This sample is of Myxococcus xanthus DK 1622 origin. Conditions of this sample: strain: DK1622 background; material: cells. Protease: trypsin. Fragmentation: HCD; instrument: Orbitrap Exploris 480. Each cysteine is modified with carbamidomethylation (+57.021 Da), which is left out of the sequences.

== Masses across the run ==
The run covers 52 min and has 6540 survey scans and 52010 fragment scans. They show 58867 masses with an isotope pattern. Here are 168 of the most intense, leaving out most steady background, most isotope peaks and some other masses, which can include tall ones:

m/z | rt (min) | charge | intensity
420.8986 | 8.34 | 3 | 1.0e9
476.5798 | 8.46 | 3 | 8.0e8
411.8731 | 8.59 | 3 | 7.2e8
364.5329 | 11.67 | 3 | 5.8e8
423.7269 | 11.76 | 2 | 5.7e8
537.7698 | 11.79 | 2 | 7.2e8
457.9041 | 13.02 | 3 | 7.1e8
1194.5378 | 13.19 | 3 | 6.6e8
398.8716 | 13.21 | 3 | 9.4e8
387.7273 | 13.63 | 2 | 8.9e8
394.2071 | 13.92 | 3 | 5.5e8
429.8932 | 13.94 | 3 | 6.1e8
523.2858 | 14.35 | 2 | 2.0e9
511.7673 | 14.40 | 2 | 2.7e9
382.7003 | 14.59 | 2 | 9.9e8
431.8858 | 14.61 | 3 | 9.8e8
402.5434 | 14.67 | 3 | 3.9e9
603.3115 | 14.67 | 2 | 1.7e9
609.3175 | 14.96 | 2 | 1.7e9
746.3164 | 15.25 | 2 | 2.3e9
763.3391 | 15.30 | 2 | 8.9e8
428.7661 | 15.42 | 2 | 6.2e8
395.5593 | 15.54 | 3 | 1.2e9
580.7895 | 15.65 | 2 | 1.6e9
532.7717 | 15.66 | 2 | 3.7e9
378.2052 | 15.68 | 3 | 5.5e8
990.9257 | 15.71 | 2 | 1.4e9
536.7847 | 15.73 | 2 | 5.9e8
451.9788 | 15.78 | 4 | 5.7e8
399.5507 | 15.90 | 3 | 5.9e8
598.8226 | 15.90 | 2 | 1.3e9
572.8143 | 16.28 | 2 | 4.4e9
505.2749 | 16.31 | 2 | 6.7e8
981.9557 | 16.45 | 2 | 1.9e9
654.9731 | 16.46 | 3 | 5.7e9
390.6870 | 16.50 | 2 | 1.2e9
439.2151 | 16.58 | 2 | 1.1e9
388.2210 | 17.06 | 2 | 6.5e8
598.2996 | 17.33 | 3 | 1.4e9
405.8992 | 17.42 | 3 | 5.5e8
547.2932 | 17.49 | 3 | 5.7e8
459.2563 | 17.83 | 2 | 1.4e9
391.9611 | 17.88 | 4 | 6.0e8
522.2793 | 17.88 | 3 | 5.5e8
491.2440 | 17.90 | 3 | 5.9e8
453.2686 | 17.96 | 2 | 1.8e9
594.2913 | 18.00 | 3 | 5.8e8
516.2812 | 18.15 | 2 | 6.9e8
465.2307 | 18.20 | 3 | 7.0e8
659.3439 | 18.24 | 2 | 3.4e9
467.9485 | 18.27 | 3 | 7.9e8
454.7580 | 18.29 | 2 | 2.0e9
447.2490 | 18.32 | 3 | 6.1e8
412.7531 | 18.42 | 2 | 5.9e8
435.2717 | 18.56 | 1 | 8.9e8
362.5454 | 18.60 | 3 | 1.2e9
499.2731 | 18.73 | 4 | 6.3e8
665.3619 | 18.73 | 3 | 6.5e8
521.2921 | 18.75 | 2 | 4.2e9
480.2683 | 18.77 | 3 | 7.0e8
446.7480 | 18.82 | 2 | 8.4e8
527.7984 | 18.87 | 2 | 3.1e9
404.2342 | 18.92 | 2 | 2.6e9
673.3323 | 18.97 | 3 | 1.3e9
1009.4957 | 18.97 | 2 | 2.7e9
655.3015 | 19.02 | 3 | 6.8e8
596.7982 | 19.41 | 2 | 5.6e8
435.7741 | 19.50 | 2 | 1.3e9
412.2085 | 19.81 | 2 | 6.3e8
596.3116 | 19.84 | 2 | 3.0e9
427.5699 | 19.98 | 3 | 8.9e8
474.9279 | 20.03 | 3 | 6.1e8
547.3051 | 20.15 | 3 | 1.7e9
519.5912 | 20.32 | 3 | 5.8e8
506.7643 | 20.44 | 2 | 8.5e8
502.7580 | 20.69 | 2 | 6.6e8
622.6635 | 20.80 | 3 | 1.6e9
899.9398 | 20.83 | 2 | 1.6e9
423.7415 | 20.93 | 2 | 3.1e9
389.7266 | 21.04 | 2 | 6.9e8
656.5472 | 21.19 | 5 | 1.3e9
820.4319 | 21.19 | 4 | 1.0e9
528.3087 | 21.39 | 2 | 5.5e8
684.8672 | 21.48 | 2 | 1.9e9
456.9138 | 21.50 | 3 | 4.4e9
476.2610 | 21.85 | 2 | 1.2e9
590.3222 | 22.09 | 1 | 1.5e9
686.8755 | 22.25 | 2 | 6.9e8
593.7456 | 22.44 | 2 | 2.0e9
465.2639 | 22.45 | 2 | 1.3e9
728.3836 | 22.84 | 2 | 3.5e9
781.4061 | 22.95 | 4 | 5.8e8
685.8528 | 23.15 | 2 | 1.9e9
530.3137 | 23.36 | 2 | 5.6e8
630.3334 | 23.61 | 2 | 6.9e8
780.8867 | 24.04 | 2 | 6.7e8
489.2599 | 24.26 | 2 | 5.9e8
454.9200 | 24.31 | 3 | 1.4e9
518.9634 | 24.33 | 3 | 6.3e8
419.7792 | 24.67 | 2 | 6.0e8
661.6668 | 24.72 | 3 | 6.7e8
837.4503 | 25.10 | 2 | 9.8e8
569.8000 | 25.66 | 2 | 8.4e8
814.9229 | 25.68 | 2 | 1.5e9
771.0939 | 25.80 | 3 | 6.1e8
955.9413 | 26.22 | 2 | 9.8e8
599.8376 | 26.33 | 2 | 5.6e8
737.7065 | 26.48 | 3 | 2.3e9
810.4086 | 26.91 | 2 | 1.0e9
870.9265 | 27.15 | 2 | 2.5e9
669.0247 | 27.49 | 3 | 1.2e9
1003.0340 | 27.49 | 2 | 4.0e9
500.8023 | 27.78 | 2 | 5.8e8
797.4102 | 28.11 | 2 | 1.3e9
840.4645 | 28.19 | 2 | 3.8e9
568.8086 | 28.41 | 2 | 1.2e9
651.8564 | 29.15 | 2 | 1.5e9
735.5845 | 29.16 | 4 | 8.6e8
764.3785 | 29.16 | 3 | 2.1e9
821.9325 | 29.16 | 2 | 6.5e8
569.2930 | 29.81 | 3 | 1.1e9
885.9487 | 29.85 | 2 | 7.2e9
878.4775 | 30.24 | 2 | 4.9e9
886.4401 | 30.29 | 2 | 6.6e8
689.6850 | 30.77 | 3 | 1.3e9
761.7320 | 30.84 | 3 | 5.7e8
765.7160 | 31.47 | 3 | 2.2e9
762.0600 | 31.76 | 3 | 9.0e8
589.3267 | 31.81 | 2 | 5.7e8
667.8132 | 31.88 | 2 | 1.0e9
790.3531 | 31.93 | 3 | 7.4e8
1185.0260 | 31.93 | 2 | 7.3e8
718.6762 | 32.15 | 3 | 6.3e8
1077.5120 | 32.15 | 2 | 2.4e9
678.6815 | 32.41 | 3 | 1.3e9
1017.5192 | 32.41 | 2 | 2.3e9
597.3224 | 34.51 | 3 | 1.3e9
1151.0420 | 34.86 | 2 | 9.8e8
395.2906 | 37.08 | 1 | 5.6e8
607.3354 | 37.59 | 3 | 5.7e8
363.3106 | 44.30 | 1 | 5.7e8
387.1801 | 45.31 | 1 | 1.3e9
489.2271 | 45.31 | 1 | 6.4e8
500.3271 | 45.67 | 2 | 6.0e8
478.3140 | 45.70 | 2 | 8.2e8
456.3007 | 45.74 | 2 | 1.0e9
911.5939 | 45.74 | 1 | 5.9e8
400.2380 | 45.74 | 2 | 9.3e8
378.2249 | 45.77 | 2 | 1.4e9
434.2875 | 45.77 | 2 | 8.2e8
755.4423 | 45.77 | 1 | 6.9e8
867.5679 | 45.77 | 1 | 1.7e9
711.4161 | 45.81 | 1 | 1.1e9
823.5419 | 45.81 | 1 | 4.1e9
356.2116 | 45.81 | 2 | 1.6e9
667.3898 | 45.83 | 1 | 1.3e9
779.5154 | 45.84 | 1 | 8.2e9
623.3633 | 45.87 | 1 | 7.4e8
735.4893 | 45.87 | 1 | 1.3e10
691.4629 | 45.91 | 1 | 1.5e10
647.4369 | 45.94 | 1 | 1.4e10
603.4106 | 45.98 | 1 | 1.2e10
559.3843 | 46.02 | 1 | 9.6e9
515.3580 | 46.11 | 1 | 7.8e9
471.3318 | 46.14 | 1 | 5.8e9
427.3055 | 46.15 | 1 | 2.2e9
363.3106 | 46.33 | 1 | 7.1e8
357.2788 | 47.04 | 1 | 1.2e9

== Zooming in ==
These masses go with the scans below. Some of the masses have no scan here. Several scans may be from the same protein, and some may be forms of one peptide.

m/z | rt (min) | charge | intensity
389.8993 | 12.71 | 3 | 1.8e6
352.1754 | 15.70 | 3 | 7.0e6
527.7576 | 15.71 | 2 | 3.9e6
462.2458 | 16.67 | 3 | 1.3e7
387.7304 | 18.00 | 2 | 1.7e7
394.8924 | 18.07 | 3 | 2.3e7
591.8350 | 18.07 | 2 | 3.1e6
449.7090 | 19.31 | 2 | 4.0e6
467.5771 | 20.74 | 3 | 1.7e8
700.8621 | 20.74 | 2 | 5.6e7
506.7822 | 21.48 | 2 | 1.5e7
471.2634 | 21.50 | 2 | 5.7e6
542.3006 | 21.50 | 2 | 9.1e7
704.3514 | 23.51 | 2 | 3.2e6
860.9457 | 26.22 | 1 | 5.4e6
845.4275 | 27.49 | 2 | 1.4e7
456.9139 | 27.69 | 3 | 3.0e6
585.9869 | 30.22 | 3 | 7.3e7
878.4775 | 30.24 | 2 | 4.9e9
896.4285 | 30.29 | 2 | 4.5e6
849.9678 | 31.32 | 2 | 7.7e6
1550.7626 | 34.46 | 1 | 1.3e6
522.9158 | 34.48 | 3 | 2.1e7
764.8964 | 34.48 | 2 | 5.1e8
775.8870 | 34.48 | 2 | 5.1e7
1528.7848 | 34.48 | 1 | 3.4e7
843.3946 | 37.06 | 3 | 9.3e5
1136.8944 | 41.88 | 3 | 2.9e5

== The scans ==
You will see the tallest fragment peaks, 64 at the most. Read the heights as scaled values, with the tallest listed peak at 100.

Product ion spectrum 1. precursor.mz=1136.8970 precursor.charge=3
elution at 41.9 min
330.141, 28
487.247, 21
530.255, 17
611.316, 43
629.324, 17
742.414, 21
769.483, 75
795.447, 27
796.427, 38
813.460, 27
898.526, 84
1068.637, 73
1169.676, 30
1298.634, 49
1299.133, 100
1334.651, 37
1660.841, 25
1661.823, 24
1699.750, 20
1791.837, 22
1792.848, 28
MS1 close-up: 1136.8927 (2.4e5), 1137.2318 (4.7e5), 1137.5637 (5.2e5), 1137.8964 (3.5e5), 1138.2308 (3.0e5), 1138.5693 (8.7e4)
Top candidate: NSQVTVLAPTGTIGFMMDCDTTGIEPDIALIK
Assignment confidence: 0.90
Source protein: Vitamin B12-dependent ribonucleotide reductase (MXAN_2925, Q1D887)
Peak labels: y24^2+ isotope = 1299.13; y8 = 898.53; y7 = 769.48; y10 = 1068.64; y24^2+ = 1298.63; b6-H2O = 611.32; b8-NH3 = 796.43; y11 = 1169.68; y16 isotope = 1792.85; b3 = 330.14; b8 = 813.46; b8-H2O = 795.45; y15 = 1660.84; y16 = 1791.84; b7 = 742.41; b5 = 530.26; b6 = 629.32

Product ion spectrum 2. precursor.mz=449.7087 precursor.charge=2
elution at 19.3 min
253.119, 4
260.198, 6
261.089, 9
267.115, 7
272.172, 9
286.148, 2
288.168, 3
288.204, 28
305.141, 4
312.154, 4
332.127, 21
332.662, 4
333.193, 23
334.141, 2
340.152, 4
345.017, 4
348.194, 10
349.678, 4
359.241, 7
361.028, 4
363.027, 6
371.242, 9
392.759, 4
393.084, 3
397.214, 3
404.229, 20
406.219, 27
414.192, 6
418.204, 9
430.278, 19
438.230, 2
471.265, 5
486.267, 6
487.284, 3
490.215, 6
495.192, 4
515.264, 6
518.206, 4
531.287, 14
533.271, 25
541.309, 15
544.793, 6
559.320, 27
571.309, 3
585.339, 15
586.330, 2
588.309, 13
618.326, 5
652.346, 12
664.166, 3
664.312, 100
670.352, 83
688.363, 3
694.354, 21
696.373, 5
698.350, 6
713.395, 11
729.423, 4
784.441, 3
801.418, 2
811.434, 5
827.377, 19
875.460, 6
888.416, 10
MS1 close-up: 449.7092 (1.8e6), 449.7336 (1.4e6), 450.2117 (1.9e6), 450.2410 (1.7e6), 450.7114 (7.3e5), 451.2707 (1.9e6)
Top candidate: AYMEAWK
Assignment confidence: 0.99
Source protein: Vitamin B12-dependent ribonucleotide reductase (MXAN_2925, Q1D887)
Peak labels: y5 = 664.31; y4 = 533.27; y2 = 333.19; internal-MEA = 332.13; y3 = 404.23; y6 = 827.38; y4-H2O = 515.26; y6^2+ = 414.19; y5^2+ = 332.66; internal-MEAW = 518.21; b4 = 495.19

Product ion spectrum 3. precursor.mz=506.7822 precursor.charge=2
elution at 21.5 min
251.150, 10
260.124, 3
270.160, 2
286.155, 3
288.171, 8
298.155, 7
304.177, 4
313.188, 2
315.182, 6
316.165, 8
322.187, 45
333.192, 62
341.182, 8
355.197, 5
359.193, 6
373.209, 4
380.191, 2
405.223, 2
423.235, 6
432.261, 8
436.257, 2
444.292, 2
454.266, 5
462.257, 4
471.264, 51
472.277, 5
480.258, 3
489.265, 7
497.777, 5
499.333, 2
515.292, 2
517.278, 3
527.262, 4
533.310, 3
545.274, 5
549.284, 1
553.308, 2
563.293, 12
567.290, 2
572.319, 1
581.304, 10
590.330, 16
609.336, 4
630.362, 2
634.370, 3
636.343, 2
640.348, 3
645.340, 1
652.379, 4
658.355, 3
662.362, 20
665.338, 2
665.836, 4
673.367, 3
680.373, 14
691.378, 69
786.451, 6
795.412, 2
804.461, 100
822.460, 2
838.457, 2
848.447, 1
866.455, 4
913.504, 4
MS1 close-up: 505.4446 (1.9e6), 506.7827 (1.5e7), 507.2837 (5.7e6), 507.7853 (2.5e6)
Top candidate: AHITGTVWK
Assignment confidence: 0.99
Source protein: Biotin/lipoic acid binding domain protein (MXAN_5594, Q1D0U0)
Peak labels: y7 = 804.46; y6 = 691.38; y2 = 333.19; y8^2+ = 471.26; b3 = 322.19; b7-H2O = 662.36; y5 = 590.33; b7 = 680.37; b6-H2O = 563.29; internal-HI = 251.15; b6 = 581.30; y2-NH3 = 316.17; y3 = 432.26; internal-TGTV = 359.19; b4 = 423.24; y7-H2O = 786.45; y2-H2O = 315.18; precursor-H2O^2+ = 497.78; y8-H2O^2+ = 462.26; b3-H2O = 304.18; b8 = 866.46; a7 = 652.38; internal-ITGT = 373.21; y6-H2O = 673.37; b5 = 480.26; internal-TGT = 260.12; internal-VW = 286.16; y4 = 533.31; b4-H2O = 405.22; a8 = 838.46; y4-H2O = 515.29; a6 = 553.31; y5-H2O = 572.32; b8-H2O = 848.45

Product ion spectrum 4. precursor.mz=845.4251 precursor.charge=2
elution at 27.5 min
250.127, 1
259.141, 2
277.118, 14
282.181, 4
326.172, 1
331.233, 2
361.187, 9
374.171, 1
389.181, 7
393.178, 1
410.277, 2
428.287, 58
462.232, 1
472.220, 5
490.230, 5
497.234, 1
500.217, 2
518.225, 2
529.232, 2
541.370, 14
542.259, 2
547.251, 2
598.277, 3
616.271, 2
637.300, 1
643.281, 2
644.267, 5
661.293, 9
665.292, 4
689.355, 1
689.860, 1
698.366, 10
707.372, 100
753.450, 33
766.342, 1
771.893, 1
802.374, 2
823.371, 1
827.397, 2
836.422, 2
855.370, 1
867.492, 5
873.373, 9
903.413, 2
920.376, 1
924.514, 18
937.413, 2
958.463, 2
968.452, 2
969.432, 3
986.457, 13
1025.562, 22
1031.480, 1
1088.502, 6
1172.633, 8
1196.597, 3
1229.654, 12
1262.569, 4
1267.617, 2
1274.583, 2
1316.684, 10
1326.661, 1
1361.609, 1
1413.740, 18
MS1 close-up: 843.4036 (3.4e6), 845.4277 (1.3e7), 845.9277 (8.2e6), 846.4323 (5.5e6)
Top candidate: FEPSGFTGNPDIPIAK
Assignment confidence: 0.99
Source protein: Vitamin B12-dependent ribonucleotide reductase (MXAN_2925, Q1D887)
Peak labels: y14^2+ = 707.37; y4 = 428.29; y7 = 753.45; y10 = 1025.56; y14 = 1413.74; y9 = 924.51; y5 = 541.37; b2 = 277.12; y12 = 1229.65; y14-H2O^2+ = 698.37; y13 = 1316.68; y11 = 1172.63; internal-PSGF = 389.18; y8 = 867.49; a5 = 490.23; b6 = 665.29; internal-PIA = 282.18; b12 = 1262.57; b5-H2O = 500.22; b5 = 518.23; b9 = 937.41; internal-PSGFTG = 547.25; precursor-H2O^2+ = 836.42; y3 = 331.23; y4-H2O = 410.28; b7 = 766.34; a6 = 637.30; b9-NH3 = 920.38; internal-PDI = 326.17; b3 = 374.17; y15^2+ = 771.89; internal-SGFT = 393.18

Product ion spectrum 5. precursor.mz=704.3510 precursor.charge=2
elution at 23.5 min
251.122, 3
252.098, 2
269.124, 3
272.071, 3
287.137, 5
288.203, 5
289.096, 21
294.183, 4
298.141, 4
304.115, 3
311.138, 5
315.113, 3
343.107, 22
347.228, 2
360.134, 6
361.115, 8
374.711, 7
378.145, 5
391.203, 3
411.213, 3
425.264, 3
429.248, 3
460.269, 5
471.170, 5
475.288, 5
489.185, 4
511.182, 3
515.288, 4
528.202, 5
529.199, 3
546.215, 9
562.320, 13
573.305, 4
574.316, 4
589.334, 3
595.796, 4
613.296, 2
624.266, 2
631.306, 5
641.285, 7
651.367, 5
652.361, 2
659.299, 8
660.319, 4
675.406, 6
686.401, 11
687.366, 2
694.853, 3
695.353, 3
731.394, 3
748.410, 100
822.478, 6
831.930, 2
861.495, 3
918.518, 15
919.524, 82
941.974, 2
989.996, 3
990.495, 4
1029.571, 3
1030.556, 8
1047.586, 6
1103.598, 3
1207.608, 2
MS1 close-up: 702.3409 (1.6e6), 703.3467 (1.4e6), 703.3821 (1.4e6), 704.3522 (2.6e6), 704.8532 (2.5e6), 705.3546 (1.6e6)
Top candidate: EACQPFLSGAISK
Assignment confidence: 0.99
Source protein: Vitamin B12-dependent ribonucleotide reductase (MXAN_2925, Q1D887)
Peak labels: y9 = 919.52; b3-H2O = 343.11; y6 = 562.32; b3 = 361.12; y10-NH3 = 1030.56; y7 = 675.41; y10 = 1047.59; y8 = 822.48; internal-ACQ = 360.13; y5 = 475.29; y9^2+ = 460.27; y12-NH3^2+ = 631.31; b4-H2O = 471.17; y11-NH3^2+ = 595.80; b4 = 489.19; internal-PFLSGA = 573.31; y10-H2O^2+ = 515.29; precursor-H2O^2+ = 695.35; y10-H2O = 1029.57; y11 = 1207.61; y3 = 347.23

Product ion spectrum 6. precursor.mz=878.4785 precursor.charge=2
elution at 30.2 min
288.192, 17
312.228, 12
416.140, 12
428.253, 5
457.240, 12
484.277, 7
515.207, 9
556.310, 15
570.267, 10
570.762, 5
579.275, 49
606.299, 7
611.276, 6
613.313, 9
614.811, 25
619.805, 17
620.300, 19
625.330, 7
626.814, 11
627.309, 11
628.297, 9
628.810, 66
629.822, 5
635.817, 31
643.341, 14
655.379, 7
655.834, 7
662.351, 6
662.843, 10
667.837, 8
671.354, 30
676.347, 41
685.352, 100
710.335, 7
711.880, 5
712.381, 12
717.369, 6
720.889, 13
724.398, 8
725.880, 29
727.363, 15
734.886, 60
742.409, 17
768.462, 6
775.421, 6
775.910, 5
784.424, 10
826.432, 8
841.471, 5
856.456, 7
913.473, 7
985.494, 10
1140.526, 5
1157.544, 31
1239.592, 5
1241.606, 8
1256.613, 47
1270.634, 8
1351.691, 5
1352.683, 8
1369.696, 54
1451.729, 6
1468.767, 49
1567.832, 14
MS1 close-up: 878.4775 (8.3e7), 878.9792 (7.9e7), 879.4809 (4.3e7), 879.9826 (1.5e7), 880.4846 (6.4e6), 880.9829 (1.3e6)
Top candidate: VKEAQSVNEGDVLVVLG
Assignment confidence: 0.99
Source protein: Biotin/lipoic acid binding domain protein (MXAN_5594, Q1D0U0)
Peak labels: b13^2+ = 685.35; b12^2+ = 628.81; b14^2+ = 734.89; b13 = 1369.70; b11^2+ = 579.28; b14 = 1468.77; b12 = 1256.61; b13-H2O^2+ = 676.35; b11 = 1157.54; b14-H2O^2+ = 725.88; b12-NH3^2+ = 620.30; b7 = 742.41; b12-H2O^2+ = 619.81; y3 = 288.19; b5 = 556.31; b15 = 1567.83; b6 = 643.34; internal-VLV = 312.23; internal-KEAQ = 457.24; internal-NEGD = 416.14; b15^2+ = 784.42; b9 = 985.49; b11-H2O^2+ = 570.27; b13-H2O isotope = 1352.68; b7-H2O = 724.40; b6-H2O = 625.33; b8 = 856.46; b14-NH3 = 1451.73; b15-H2O^2+ = 775.42; b11-NH3^2+ = 570.76; b12-NH3 = 1239.59; b15-NH3^2+ = 775.91; b4 = 428.25; b13-H2O = 1351.69; b11-NH3 = 1140.53

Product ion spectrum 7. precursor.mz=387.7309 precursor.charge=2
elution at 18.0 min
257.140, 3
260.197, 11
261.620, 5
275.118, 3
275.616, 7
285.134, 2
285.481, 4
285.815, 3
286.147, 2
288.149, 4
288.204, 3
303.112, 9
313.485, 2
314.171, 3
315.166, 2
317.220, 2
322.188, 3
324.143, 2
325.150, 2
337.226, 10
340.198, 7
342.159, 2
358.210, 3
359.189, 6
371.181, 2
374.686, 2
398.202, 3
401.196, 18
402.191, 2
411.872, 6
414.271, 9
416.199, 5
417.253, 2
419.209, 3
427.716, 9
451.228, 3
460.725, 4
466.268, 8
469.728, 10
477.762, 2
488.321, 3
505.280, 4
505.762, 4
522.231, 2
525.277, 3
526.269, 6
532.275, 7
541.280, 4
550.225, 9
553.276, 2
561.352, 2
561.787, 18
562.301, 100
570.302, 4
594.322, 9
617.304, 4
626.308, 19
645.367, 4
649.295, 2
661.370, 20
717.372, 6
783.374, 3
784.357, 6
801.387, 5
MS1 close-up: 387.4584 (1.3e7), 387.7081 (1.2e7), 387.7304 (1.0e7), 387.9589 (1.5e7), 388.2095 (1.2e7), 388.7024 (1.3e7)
Top candidate: LVGGGMLK
Assignment confidence: 0.98
Source protein: Vitamin B12-dependent ribonucleotide reductase (MXAN_2925, Q1D887)
Peak labels: y6 = 562.30; y7 = 661.37; y2 = 260.20; internal-GGGM = 303.11; y5 = 505.28

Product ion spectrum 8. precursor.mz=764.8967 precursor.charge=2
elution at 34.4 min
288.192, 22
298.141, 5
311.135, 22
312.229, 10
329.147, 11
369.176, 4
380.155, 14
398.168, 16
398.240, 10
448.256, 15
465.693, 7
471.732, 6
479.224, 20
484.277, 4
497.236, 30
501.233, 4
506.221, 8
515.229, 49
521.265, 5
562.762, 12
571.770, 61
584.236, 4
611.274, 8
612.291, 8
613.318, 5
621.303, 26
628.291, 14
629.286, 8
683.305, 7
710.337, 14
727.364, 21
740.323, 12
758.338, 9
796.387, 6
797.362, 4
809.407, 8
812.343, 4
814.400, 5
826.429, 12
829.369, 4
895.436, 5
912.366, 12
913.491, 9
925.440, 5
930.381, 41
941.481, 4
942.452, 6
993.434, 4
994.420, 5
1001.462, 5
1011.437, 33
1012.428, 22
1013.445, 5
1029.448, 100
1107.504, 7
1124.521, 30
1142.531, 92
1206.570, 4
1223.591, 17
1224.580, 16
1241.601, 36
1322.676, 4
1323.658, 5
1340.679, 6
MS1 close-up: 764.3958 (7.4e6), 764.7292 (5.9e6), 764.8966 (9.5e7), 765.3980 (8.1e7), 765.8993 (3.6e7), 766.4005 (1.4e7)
Compared with scan 6, this peptide measures about 227.16 Da lighter. Recurring here: scan 6's y3. Shifted by that mass: that scan's b5 to 329.15 (b3 here), b8 to 629.29 (b6 here), b9 to 758.34 (b7 here), b11 to 930.38 (b9 here), b12 to 1029.45 (b10 here).
Top candidate: EAQSVNEGDVLVVLG
Assignment confidence: 0.99
Source protein: Biotin/lipoic acid binding domain protein (MXAN_5594, Q1D0U0)
Peak labels: b10 = 1029.45; b11 = 1142.53; b9 = 930.38; b12 = 1241.60; b10-H2O = 1011.44; b11-H2O = 1124.52; b5-H2O = 497.24; y3 = 288.19; b10-NH3 = 1012.43; b3-H2O = 311.14; b12-H2O = 1223.59; b12-NH3 = 1224.58; b4-H2O = 398.17; b7-H2O = 740.32; b9-H2O = 912.37; b3 = 329.15; internal-VLV = 312.23; b7 = 758.34; b6 = 629.29; b6-H2O = 611.27; b13 = 1340.68

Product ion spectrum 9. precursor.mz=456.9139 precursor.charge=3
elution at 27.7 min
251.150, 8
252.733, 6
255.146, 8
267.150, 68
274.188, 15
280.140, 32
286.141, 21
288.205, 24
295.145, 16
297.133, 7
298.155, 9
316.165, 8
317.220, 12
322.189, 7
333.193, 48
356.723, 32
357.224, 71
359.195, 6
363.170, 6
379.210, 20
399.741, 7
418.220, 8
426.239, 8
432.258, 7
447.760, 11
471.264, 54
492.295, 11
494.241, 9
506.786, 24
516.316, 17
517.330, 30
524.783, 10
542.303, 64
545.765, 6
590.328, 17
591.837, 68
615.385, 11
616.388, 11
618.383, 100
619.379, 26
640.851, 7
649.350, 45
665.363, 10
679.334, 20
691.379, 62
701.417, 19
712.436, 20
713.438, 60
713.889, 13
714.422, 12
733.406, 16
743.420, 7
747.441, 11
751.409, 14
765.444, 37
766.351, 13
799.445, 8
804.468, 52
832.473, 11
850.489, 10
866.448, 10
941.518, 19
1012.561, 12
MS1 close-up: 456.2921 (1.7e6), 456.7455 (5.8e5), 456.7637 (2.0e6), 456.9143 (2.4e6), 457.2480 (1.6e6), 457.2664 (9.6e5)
Against scan 3, this peptide measures about 356.17 Da heavier. Shared peaks include scan 3's y2, y3, y5, y6, y7 and y8^2+.
Top candidate: ADVAAHITGTVWK
Assignment confidence: 0.99
Source protein: Biotin/lipoic acid binding domain protein (MXAN_5594, Q1D0U0)
Peak labels: y11^2+ = 591.84; y10^2+ = 542.30; y6 = 691.38; y8^2+ = 471.26; y7 = 804.47; y2 = 333.19; y12^2+ = 649.35; internal-AAH = 280.14; y9^2+ = 506.79; b3 = 286.14; internal-VAAH = 379.21; y8 = 941.52; y5 = 590.33; y9 = 1012.56; y2-NH3 = 316.17; y3 = 432.26; internal-AHI = 322.19; internal-TGTV = 359.20

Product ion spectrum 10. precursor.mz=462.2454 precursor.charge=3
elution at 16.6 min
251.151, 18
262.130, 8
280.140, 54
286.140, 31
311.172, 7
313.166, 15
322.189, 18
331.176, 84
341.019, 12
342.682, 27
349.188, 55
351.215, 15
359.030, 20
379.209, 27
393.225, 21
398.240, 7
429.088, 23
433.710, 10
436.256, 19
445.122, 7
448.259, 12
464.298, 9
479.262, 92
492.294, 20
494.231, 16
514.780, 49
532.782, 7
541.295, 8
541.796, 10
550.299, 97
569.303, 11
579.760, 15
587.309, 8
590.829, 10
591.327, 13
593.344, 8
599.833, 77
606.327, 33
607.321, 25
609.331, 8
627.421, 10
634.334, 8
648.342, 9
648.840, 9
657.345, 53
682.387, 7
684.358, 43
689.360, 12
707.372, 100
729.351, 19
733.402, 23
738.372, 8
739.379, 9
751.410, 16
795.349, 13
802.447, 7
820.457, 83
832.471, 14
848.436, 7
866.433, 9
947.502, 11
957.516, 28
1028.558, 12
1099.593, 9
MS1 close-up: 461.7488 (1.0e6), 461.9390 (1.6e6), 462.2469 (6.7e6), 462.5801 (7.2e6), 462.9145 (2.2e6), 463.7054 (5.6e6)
Relative to scan 9, this peptide measures about 15.99 Da heavier. Shared peaks include that scan's b3. Moved by the same mass: scan 9's y2 to 349.19, y3 to 448.26, y5 to 606.33, y6 to 707.37, y7 to 820.46.
Top candidate: ADVAAHITGTVW(ox)K
Assignment confidence: 0.75
Other contenders: none of these (prob. 0.25)
Source protein: Biotin/lipoic acid binding domain protein (MXAN_5594, Q1D0U0), if the peptide is right
Peak labels: y6 = 707.37; y10^2+ = 550.30; y8^2+ = 479.26; y2-H2O = 331.18; y7 = 820.46; y11^2+ = 599.83; y2 = 349.19; internal-AAH = 280.14; y12^2+ = 657.35; y9^2+ = 514.78; y5 = 606.33; b3 = 286.14; y8 = 957.52; internal-VAAH = 379.21; internal-AAHI = 393.23; internal-HI = 251.15; internal-AHI = 322.19; y11-H2O^2+ isotope = 591.33; y9 = 1028.56; y6-H2O = 689.36; y3 = 448.26; y11-H2O^2+ = 590.83; y10-H2O^2+ isotope = 541.80; y12-NH3^2+ = 648.84; y10 = 1099.59; y12-H2O^2+ = 648.34; y10-H2O^2+ = 541.30; y7-H2O = 802.45

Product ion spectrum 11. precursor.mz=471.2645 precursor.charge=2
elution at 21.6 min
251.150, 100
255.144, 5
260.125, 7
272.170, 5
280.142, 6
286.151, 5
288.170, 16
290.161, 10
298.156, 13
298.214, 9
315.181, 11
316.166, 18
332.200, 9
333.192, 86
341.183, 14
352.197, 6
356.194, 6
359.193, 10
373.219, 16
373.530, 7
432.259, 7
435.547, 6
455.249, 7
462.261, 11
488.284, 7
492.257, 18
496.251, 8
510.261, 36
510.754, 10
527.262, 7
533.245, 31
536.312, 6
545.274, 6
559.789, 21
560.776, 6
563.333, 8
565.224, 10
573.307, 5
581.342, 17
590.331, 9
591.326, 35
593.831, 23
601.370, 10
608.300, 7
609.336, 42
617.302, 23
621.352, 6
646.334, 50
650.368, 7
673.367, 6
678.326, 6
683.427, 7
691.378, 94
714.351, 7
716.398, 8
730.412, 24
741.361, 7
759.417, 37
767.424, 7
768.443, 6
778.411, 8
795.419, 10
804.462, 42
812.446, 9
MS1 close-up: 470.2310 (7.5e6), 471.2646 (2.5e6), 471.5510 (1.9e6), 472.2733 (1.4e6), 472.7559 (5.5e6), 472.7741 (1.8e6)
Against scan 3, the neutral mass is about 71.04 Da lighter. The peaks in common include scan 3's y2, y3, y5, y6 and y7. Shifted by that mass: that scan's b3 to 251.15 (b2 here), b4 to 352.20 (b3 here), b7 to 609.34 (b6 here), b8 to 795.42 (b7 here).
Top candidate: HITGTVWK
Assignment confidence: 0.99
Source protein: Biotin/lipoic acid binding domain protein (MXAN_5594, Q1D0U0)
Peak labels: b2 = 251.15; y6 = 691.38; y2 = 333.19; y7 = 804.46; b6 = 609.34; b6-H2O = 591.33; y2-NH3 = 316.17; b5-H2O = 492.26; a6 = 581.34; y2-H2O = 315.18; precursor-H2O^2+ = 462.26; internal-TGTV = 359.19; b7 = 795.42; y5 = 590.33; a7 = 767.42; y3 = 432.26; internal-TGT = 260.13; b3 = 352.20; y6-H2O = 673.37; y5-NH3 = 573.31

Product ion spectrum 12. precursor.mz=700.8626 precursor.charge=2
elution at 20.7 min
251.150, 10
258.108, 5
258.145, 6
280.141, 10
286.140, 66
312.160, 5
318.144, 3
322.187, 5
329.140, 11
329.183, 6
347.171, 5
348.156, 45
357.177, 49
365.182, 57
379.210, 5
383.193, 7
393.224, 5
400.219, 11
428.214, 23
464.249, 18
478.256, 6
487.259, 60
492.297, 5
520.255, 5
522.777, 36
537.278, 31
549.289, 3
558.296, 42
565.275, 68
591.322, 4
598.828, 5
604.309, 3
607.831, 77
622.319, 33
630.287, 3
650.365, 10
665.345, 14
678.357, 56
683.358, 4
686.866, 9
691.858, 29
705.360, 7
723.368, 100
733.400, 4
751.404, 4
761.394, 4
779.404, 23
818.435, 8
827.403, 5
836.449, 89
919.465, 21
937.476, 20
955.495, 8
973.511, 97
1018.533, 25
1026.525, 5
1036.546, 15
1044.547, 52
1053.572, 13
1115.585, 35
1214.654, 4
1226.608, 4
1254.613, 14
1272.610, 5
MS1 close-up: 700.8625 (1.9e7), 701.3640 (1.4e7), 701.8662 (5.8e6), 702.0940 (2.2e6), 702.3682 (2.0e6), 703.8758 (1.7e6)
Compared with scan 9, this peptide measures about 31.99 Da heavier. The peaks in common include that scan's b3. Shifted by that mass: scan 9's y2 to 365.18, y3 to 464.25, y5 to 622.32, y6 to 723.37, y7 to 836.45.
Top candidate: ADVAAHITGTVW(diox)K
Assignment confidence: 0.90
Source protein: Biotin/lipoic acid binding domain protein (MXAN_5594, Q1D0U0)
Peak labels: y6 = 723.37; y8 = 973.51; y7 = 836.45; y11^2+ = 607.83; b6 = 565.28; b3 = 286.14; y8^2+ = 487.26; y2 = 365.18; b7 = 678.36; y9 = 1044.55; b4 = 357.18; y2-NH3 = 348.16; y10^2+ = 558.30; y9^2+ = 522.78; y10 = 1115.59; y5 = 622.32; a6 = 537.28; precursor-H2O^2+ = 691.86; b11-H2O = 1018.53; b8 = 779.40; b5 = 428.21; b10-H2O = 919.47; b10 = 937.48; y3 = 464.25; b11 = 1036.55; b12 = 1254.61; y12^2+ = 665.35; a5 = 400.22; a7 = 650.37; internal-HI = 251.15; internal-AAH = 280.14; y8-H2O = 955.50; y7-H2O = 818.44; y6-H2O = 705.36; a3 = 258.15; a4 = 329.18; y8-H2O^2+ = 478.26; internal-AHI = 322.19; internal-AAHI = 393.22; y11-H2O^2+ = 598.83; internal-VAAH = 379.21; y2-H2O = 347.17; b8-H2O = 761.39; y11 = 1214.65; internal-VW(diox) = 318.14; y10-H2O^2+ = 549.29; y5-H2O = 604.31

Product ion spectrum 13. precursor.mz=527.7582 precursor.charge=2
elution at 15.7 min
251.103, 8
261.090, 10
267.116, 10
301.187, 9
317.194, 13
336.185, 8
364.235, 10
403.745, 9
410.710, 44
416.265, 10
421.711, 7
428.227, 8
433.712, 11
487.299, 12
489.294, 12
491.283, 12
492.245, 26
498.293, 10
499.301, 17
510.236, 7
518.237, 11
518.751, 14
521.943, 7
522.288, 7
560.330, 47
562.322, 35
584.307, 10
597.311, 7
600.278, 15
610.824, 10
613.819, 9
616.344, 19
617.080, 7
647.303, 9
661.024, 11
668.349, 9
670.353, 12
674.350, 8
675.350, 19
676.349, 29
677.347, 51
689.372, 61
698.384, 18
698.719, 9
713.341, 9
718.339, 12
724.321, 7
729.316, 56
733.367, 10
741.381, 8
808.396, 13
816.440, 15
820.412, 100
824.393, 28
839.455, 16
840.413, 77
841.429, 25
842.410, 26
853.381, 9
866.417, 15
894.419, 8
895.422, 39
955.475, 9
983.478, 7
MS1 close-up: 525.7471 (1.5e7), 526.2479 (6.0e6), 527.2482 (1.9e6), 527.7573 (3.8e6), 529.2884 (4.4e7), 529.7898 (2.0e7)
Relative to scan 2, this peptide measures about 156.10 Da heavier. Moved by the same mass, divided by the ion's charge: that scan's y2 to 489.29 (y3 here), y3 to 560.33 (y4 here), y4 to 689.37 (y5 here), y5 to 820.41 (y6 here), y5^2+ to 410.71 (y6^2+ here).
Top candidate: AYMEAWKR
Assignment confidence: 0.98
Source protein: Vitamin B12-dependent ribonucleotide reductase (MXAN_2925, Q1D887)
Peak labels: y6 = 820.41; y5 = 689.37; y4 = 560.33; y6^2+ = 410.71; y7^2+ = 492.25; precursor-H2O^2+ = 518.75; y3 = 489.29; y5-H2O^2+ = 336.19; y7 = 983.48

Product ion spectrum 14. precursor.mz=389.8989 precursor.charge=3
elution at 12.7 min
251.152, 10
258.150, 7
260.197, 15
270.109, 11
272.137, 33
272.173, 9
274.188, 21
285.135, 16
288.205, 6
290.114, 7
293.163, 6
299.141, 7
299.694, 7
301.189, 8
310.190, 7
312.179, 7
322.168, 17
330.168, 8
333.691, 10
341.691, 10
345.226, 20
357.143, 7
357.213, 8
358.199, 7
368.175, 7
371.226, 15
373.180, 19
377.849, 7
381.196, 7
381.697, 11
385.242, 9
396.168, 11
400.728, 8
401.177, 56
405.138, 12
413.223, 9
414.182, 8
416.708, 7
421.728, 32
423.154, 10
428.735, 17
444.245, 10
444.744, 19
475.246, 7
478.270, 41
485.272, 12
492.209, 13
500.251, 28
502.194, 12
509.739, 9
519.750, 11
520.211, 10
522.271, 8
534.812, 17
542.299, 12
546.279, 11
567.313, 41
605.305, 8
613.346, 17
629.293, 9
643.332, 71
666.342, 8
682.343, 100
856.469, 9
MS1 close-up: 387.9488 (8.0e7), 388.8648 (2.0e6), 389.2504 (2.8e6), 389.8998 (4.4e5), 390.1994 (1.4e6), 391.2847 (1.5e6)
Top candidate: VLVDKLSHTR
Assignment confidence: 0.99
Source protein: Vitamin B12-dependent ribonucleotide reductase (MXAN_2925, Q1D887)
Peak labels: y8^2+ = 478.27; y4 = 500.25; y5 = 613.35; y7^2+ = 428.74; y9^2+ = 534.81; y6^2+ = 371.23; y7 = 856.47; y3 = 413.22

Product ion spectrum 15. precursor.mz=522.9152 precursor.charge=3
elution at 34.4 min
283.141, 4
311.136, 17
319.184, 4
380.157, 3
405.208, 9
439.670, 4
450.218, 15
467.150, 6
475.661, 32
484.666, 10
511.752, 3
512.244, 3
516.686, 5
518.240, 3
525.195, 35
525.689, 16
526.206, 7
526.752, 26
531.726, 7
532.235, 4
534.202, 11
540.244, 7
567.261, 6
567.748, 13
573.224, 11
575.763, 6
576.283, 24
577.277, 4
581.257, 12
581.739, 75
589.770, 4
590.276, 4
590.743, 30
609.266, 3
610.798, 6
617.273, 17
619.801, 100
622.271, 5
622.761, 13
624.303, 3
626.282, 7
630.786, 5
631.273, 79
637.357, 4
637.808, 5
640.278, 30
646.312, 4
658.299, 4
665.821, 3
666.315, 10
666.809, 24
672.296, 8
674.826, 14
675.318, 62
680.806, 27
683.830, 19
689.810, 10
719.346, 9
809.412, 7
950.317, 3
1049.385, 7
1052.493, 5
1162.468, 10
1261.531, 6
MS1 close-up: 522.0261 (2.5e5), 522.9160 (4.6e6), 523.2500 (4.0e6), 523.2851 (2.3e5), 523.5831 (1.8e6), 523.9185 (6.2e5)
Top candidate: EAQSVNEGDVLVVLG, carrying a calcium ion in place of two protons (+37.947 Da) at an undetermined site
Assignment confidence: 0.40
Other contenders: none of these (prob. 0.60)
Source protein: Biotin/lipoic acid binding domain protein (MXAN_5594, Q1D0U0), if the peptide is right
Peak labels: b3-H2O = 311.14; b11-H2O = 1162.47; y8 = 809.41; b10-H2O = 1049.39; b12-H2O = 1261.53; y10 = 1052.49; b9-H2O = 950.32

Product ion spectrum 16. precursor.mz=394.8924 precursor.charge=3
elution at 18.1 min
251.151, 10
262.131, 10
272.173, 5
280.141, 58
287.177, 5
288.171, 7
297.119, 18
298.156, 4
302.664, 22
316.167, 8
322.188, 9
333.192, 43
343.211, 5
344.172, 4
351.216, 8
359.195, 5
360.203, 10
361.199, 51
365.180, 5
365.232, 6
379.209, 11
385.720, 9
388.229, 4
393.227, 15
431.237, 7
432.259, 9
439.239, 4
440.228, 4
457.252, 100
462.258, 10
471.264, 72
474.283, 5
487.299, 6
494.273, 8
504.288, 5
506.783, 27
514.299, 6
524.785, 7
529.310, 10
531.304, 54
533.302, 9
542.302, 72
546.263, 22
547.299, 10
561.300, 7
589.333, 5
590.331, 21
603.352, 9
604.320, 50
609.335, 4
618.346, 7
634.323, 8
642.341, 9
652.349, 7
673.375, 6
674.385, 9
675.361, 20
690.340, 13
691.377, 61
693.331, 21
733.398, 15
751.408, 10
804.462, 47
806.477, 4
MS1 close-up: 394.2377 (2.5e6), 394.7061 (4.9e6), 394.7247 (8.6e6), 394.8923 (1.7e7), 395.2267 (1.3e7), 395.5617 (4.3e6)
Compared with scan 3, the neutral mass is about 170.11 Da heavier. Shared peaks include that scan's y2, y3, y5, y6, y7 and y8^2+. Shifted by that mass: scan 3's b6 to 751.41 (b8 here).
Top candidate: VAAHITGTVWK
Assignment confidence: 0.99
Source protein: Biotin/lipoic acid binding domain protein (MXAN_5594, Q1D0U0)
Peak labels: y8^2+ = 471.26; y10^2+ = 542.30; y6 = 691.38; internal-AAH = 280.14; b4-H2O = 361.20; y7 = 804.46; y2 = 333.19; y9^2+ = 506.78; y5 = 590.33; b8-H2O = 733.40; internal-AAHI = 393.23; b4 = 379.21; b8 = 751.41; y8-H2O^2+ = 462.26; internal-HI = 251.15; internal-AHI = 322.19; y3 = 432.26; a4 = 351.22; y2-NH3 = 316.17; b6-H2O^2+ = 288.17; b5-H2O = 474.28; internal-TGTV = 359.20

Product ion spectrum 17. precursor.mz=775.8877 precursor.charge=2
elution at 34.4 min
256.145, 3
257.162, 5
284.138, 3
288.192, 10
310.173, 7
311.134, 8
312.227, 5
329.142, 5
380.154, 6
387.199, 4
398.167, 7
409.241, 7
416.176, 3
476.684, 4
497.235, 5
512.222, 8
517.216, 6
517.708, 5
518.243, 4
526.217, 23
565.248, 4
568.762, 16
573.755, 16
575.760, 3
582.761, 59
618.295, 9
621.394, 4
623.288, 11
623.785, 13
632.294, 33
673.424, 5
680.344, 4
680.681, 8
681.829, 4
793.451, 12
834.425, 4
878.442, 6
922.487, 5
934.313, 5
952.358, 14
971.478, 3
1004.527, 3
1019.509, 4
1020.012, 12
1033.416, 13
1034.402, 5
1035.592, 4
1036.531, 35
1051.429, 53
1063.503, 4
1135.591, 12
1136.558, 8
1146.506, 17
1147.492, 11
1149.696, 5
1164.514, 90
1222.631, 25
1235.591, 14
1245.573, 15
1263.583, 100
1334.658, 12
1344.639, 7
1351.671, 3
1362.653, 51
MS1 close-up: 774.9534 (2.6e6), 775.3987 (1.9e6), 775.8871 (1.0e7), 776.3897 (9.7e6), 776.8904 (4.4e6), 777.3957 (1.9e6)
Compared with scan 8, the neutral mass is about 21.98 Da heavier. Recurring here: that scan's b3 and y3. Shifted by that mass: that scan's b9 to 952.36, b10 to 1051.43, b11 to 1164.51, b12 to 1263.58, b13 to 1362.65.
Top candidate: EAQSVNEGDVLVVLG and a sodium ion in place of a proton (+21.982 Da), position not fixed by the fragments
Assignment confidence: 0.90
Source protein: Biotin/lipoic acid binding domain protein (MXAN_5594, Q1D0U0)
Peak labels: b12 = 1263.58; b11 = 1164.51; b10 = 1051.43; b13 = 1362.65; y10 = 1036.53; y12 = 1222.63; b11-H2O = 1146.51; b12-H2O = 1245.57; a12 = 1235.59; b9 = 952.36; b10-H2O = 1033.42; a13 = 1334.66; y11 = 1135.59; b11-NH3 = 1147.49; y3 = 288.19; b3-H2O = 311.13; b4-H2O = 398.17; b13-H2O = 1344.64; b5-H2O = 497.24; y9 = 922.49; b10-NH3 = 1034.40; b3 = 329.14; internal-VLV = 312.23; y10-NH3 = 1019.51; b4 = 416.18

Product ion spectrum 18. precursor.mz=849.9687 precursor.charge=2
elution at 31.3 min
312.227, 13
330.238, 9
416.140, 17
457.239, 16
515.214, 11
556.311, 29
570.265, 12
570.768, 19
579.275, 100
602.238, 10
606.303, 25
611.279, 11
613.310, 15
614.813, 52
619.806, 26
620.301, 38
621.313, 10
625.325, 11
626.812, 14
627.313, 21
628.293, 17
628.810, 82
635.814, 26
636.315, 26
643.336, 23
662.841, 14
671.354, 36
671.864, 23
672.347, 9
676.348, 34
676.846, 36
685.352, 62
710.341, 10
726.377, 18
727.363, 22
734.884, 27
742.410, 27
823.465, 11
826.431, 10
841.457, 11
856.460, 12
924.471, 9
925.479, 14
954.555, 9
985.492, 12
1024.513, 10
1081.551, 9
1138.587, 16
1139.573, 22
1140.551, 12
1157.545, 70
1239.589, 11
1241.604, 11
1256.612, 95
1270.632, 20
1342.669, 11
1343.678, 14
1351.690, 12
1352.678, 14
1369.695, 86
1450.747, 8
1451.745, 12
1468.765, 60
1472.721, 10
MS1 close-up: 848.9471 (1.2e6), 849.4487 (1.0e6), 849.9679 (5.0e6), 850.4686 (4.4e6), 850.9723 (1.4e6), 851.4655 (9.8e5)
Relative to scan 6, this peptide measures about 57.02 Da lighter. Shared peaks include scan 6's b11, b11^2+, b12, b12^2+, b13, b13^2+, b14 and b14^2+.
Top candidate: VKEAQSVNEGDVLVVL
Assignment confidence: 0.99
Source protein: Biotin/lipoic acid binding domain protein (MXAN_5594, Q1D0U0)
Peak labels: b11^2+ = 579.28; b12 = 1256.61; b13 = 1369.70; b12^2+ = 628.81; b11 = 1157.55; b13^2+ = 685.35; b14 = 1468.77; b12-NH3^2+ = 620.30; b13-H2O^2+ isotope = 676.85; b13-H2O^2+ = 676.35; b5 = 556.31; b7 = 742.41; b14^2+ = 734.88; b12-H2O^2+ = 619.81; b6 = 643.34; b11-NH3^2+ = 570.77; b14-NH3^2+ = 726.38; internal-NEGD = 416.14; internal-KEAQ = 457.24; b13-NH3 = 1352.68; y3-H2O = 312.23; b8 = 856.46; b9 = 985.49; b14-NH3 = 1451.75; b13-H2O = 1351.69; b11-H2O^2+ = 570.27; b12-NH3 = 1239.59; b6-H2O = 625.33; precursor-NH3^2+ = 841.46; b10-H2O = 1024.51; y3 = 330.24; b14-H2O = 1450.75

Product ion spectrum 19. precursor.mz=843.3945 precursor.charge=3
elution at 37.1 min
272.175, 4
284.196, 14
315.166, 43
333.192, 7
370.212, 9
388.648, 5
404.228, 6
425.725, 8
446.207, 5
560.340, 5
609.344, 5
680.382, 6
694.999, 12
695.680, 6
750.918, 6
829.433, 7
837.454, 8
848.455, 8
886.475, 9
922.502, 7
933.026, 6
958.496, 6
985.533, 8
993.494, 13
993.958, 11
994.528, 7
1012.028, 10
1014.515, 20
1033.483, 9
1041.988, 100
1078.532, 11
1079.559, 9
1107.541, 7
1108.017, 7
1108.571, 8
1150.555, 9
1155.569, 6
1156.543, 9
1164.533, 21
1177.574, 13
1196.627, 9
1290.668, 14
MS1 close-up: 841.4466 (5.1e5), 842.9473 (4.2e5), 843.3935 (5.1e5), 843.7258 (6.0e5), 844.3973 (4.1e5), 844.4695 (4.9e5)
Top candidate: TVNMPSDATVEDIEKAYMEAWK
Assignment confidence: 0.90
Source protein: Vitamin B12-dependent ribonucleotide reductase (MXAN_2925, Q1D887)
Peak labels: y18^2+ = 1041.99; b3 = 315.17; y20^2+ = 1164.53; y18-NH3^2+ = 1033.48; y2 = 333.19; y3 = 404.23; b4 = 446.21

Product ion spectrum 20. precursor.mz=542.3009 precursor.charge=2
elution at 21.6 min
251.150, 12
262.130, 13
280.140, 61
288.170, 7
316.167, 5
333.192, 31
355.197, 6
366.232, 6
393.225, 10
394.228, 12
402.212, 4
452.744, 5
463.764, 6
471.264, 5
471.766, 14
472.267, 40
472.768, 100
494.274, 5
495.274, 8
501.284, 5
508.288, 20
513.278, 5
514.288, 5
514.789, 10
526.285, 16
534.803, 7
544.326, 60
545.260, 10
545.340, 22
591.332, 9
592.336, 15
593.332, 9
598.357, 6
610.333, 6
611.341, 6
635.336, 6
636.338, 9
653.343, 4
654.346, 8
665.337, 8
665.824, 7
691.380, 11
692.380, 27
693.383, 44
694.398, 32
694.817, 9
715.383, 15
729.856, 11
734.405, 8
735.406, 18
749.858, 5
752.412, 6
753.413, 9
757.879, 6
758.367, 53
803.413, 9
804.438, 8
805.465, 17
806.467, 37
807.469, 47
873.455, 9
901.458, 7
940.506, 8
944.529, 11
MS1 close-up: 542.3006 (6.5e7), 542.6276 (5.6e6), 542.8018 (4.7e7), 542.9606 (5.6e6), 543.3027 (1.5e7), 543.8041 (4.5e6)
Relative to scan 3, this peptide measures about 71.04 Da heavier. Shared peaks include scan 3's y2, y6 and y8^2+. Moved by the same mass: that scan's b3 to 393.23 (b4 here), b4 to 494.27 (b5 here).
Top candidate: AAHITGTVWK
Assignment confidence: 0.98
Source protein: Biotin/lipoic acid binding domain protein (MXAN_5594, Q1D0U0)
Peak labels: b3 = 280.14; y2 = 333.19; b3-H2O = 262.13; y6 = 691.38; b4 = 393.23; b5 = 494.27; y8^2+ = 471.26; y2-NH3 = 316.17

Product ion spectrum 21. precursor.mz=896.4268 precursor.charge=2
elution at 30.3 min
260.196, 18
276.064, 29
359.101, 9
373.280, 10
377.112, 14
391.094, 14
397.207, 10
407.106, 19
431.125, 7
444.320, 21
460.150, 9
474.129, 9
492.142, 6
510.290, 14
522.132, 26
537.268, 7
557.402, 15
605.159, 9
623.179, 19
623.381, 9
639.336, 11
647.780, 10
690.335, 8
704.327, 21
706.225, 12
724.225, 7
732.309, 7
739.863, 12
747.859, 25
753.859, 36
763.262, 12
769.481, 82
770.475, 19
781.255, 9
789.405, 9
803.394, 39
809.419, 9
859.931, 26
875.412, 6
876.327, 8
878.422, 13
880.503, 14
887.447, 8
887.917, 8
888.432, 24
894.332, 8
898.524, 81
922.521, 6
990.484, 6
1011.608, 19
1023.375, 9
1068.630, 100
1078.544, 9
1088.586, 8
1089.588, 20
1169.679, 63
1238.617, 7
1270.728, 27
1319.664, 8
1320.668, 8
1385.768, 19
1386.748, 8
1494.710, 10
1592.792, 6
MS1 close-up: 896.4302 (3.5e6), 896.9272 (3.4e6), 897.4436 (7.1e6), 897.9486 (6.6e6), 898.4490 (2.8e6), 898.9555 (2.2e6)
Against scan 1, the neutral mass is about 1616.83 Da lighter. Recurring here: scan 1's y7, y8, y10 and y11.
Top candidate: MDCDTTGIEPDIALIK
Assignment confidence: 0.99
Source protein: Vitamin B12-dependent ribonucleotide reductase (MXAN_2925, Q1D887)
Peak labels: y10 = 1068.63; y7 = 769.48; y8 = 898.52; y11 = 1169.68; internal-DC = 276.06; y12 = 1270.73; b4 = 522.13; y4 = 444.32; b5 = 623.18; b3 = 407.11; y9 = 1011.61; y2 = 260.20; y5 = 557.40; internal-DCD = 391.09; internal-CDT = 377.11; internal-PDIAL = 510.29; y3 = 373.28; internal-GIEP = 397.21; b9 = 1023.38; b7 = 781.26; internal-PDIALI = 623.38; internal-CDT-H2O = 359.10; b8 = 894.33; b8-H2O = 876.33; precursor-NH3^2+ = 887.92; b6 = 724.23; internal-DCDT = 492.14

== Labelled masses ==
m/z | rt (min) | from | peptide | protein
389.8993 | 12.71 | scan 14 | VLVDKLSHTR | Vitamin B12-dependent ribonucleotide reductase (Q1D887)
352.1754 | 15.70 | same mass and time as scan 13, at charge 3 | AYMEAWKR | Vitamin B12-dependent ribonucleotide reductase (Q1D887)
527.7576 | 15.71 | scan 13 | AYMEAWKR | Vitamin B12-dependent ribonucleotide reductase (Q1D887)
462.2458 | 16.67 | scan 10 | ADVAAHITGTVW(ox)K (uncertain) | Biotin/lipoic acid binding domain protein (Q1D0U0), if the peptide is right
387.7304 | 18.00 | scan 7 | LVGGGMLK | Vitamin B12-dependent ribonucleotide reductase (Q1D887)
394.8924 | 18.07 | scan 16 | VAAHITGTVWK | Biotin/lipoic acid binding domain protein (Q1D0U0)
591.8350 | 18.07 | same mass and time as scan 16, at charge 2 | VAAHITGTVWK | Biotin/lipoic acid binding domain protein (Q1D0U0)
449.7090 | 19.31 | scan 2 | AYMEAWK | Vitamin B12-dependent ribonucleotide reductase (Q1D887)
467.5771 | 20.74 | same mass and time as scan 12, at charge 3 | ADVAAHITGTVW(diox)K | Biotin/lipoic acid binding domain protein (Q1D0U0)
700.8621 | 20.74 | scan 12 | ADVAAHITGTVW(diox)K | Biotin/lipoic acid binding domain protein (Q1D0U0)
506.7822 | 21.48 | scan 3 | AHITGTVWK | Biotin/lipoic acid binding domain protein (Q1D0U0)
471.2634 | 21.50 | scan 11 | HITGTVWK | Biotin/lipoic acid binding domain protein (Q1D0U0)
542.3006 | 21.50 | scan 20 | AAHITGTVWK | Biotin/lipoic acid binding domain protein (Q1D0U0)
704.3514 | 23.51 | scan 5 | EACQPFLSGAISK | Vitamin B12-dependent ribonucleotide reductase (Q1D887)
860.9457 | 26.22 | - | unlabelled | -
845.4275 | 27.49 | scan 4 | FEPSGFTGNPDIPIAK | Vitamin B12-dependent ribonucleotide reductase (Q1D887)
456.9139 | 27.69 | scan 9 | ADVAAHITGTVWK | Biotin/lipoic acid binding domain protein (Q1D0U0)
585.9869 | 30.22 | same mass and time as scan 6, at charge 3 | VKEAQSVNEGDVLVVLG | Biotin/lipoic acid binding domain protein (Q1D0U0)
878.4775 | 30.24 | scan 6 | VKEAQSVNEGDVLVVLG | Biotin/lipoic acid binding domain protein (Q1D0U0)
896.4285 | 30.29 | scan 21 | MDCDTTGIEPDIALIK | Vitamin B12-dependent ribonucleotide reductase (Q1D887)
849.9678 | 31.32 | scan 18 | VKEAQSVNEGDVLVVL | Biotin/lipoic acid binding domain protein (Q1D0U0)
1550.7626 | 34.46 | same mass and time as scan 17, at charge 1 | EAQSVNEGDVLVVLG plus a sodium ion in place of a proton (+21.982 Da), site not determined | Biotin/lipoic acid binding domain protein (Q1D0U0)
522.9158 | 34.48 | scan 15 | EAQSVNEGDVLVVLG + a calcium ion in place of two protons (+37.947 Da) (site open) (only a guess) | Biotin/lipoic acid binding domain protein (Q1D0U0), if the peptide is right
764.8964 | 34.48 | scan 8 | EAQSVNEGDVLVVLG | Biotin/lipoic acid binding domain protein (Q1D0U0)
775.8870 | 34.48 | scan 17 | EAQSVNEGDVLVVLG with a sodium ion in place of a proton (+21.982 Da) (unlocalised) | Biotin/lipoic acid binding domain protein (Q1D0U0)
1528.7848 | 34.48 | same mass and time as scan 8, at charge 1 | EAQSVNEGDVLVVLG | Biotin/lipoic acid binding domain protein (Q1D0U0)
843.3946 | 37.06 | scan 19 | TVNMPSDATVEDIEKAYMEAWK | Vitamin B12-dependent ribonucleotide reductase (Q1D887)
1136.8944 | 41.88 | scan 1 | NSQVTVLAPTGTIGFMMDCDTTGIEPDIALIK | Vitamin B12-dependent ribonucleotide reductase (Q1D887)

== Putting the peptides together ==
- Scans 1, 2, 4, 5, 7, 13, 14, 19 and 21: 9 peptides of Vitamin B12-dependent ribonucleotide reductase (MXAN_2925, Q1D887). These scans cover residues 546-577, 581-588, 658-693 and 814-839 of its 930 residues.
- Scans 3, 6, 8, 9, 11, 12, 16, 17, 18 and 20: 8 peptides of Biotin/lipoic acid binding domain protein (MXAN_5594, Q1D0U0). These scans cover residues 2-14 and 54-70 of its 70 residues. Scans 10 and 15 may belong here too.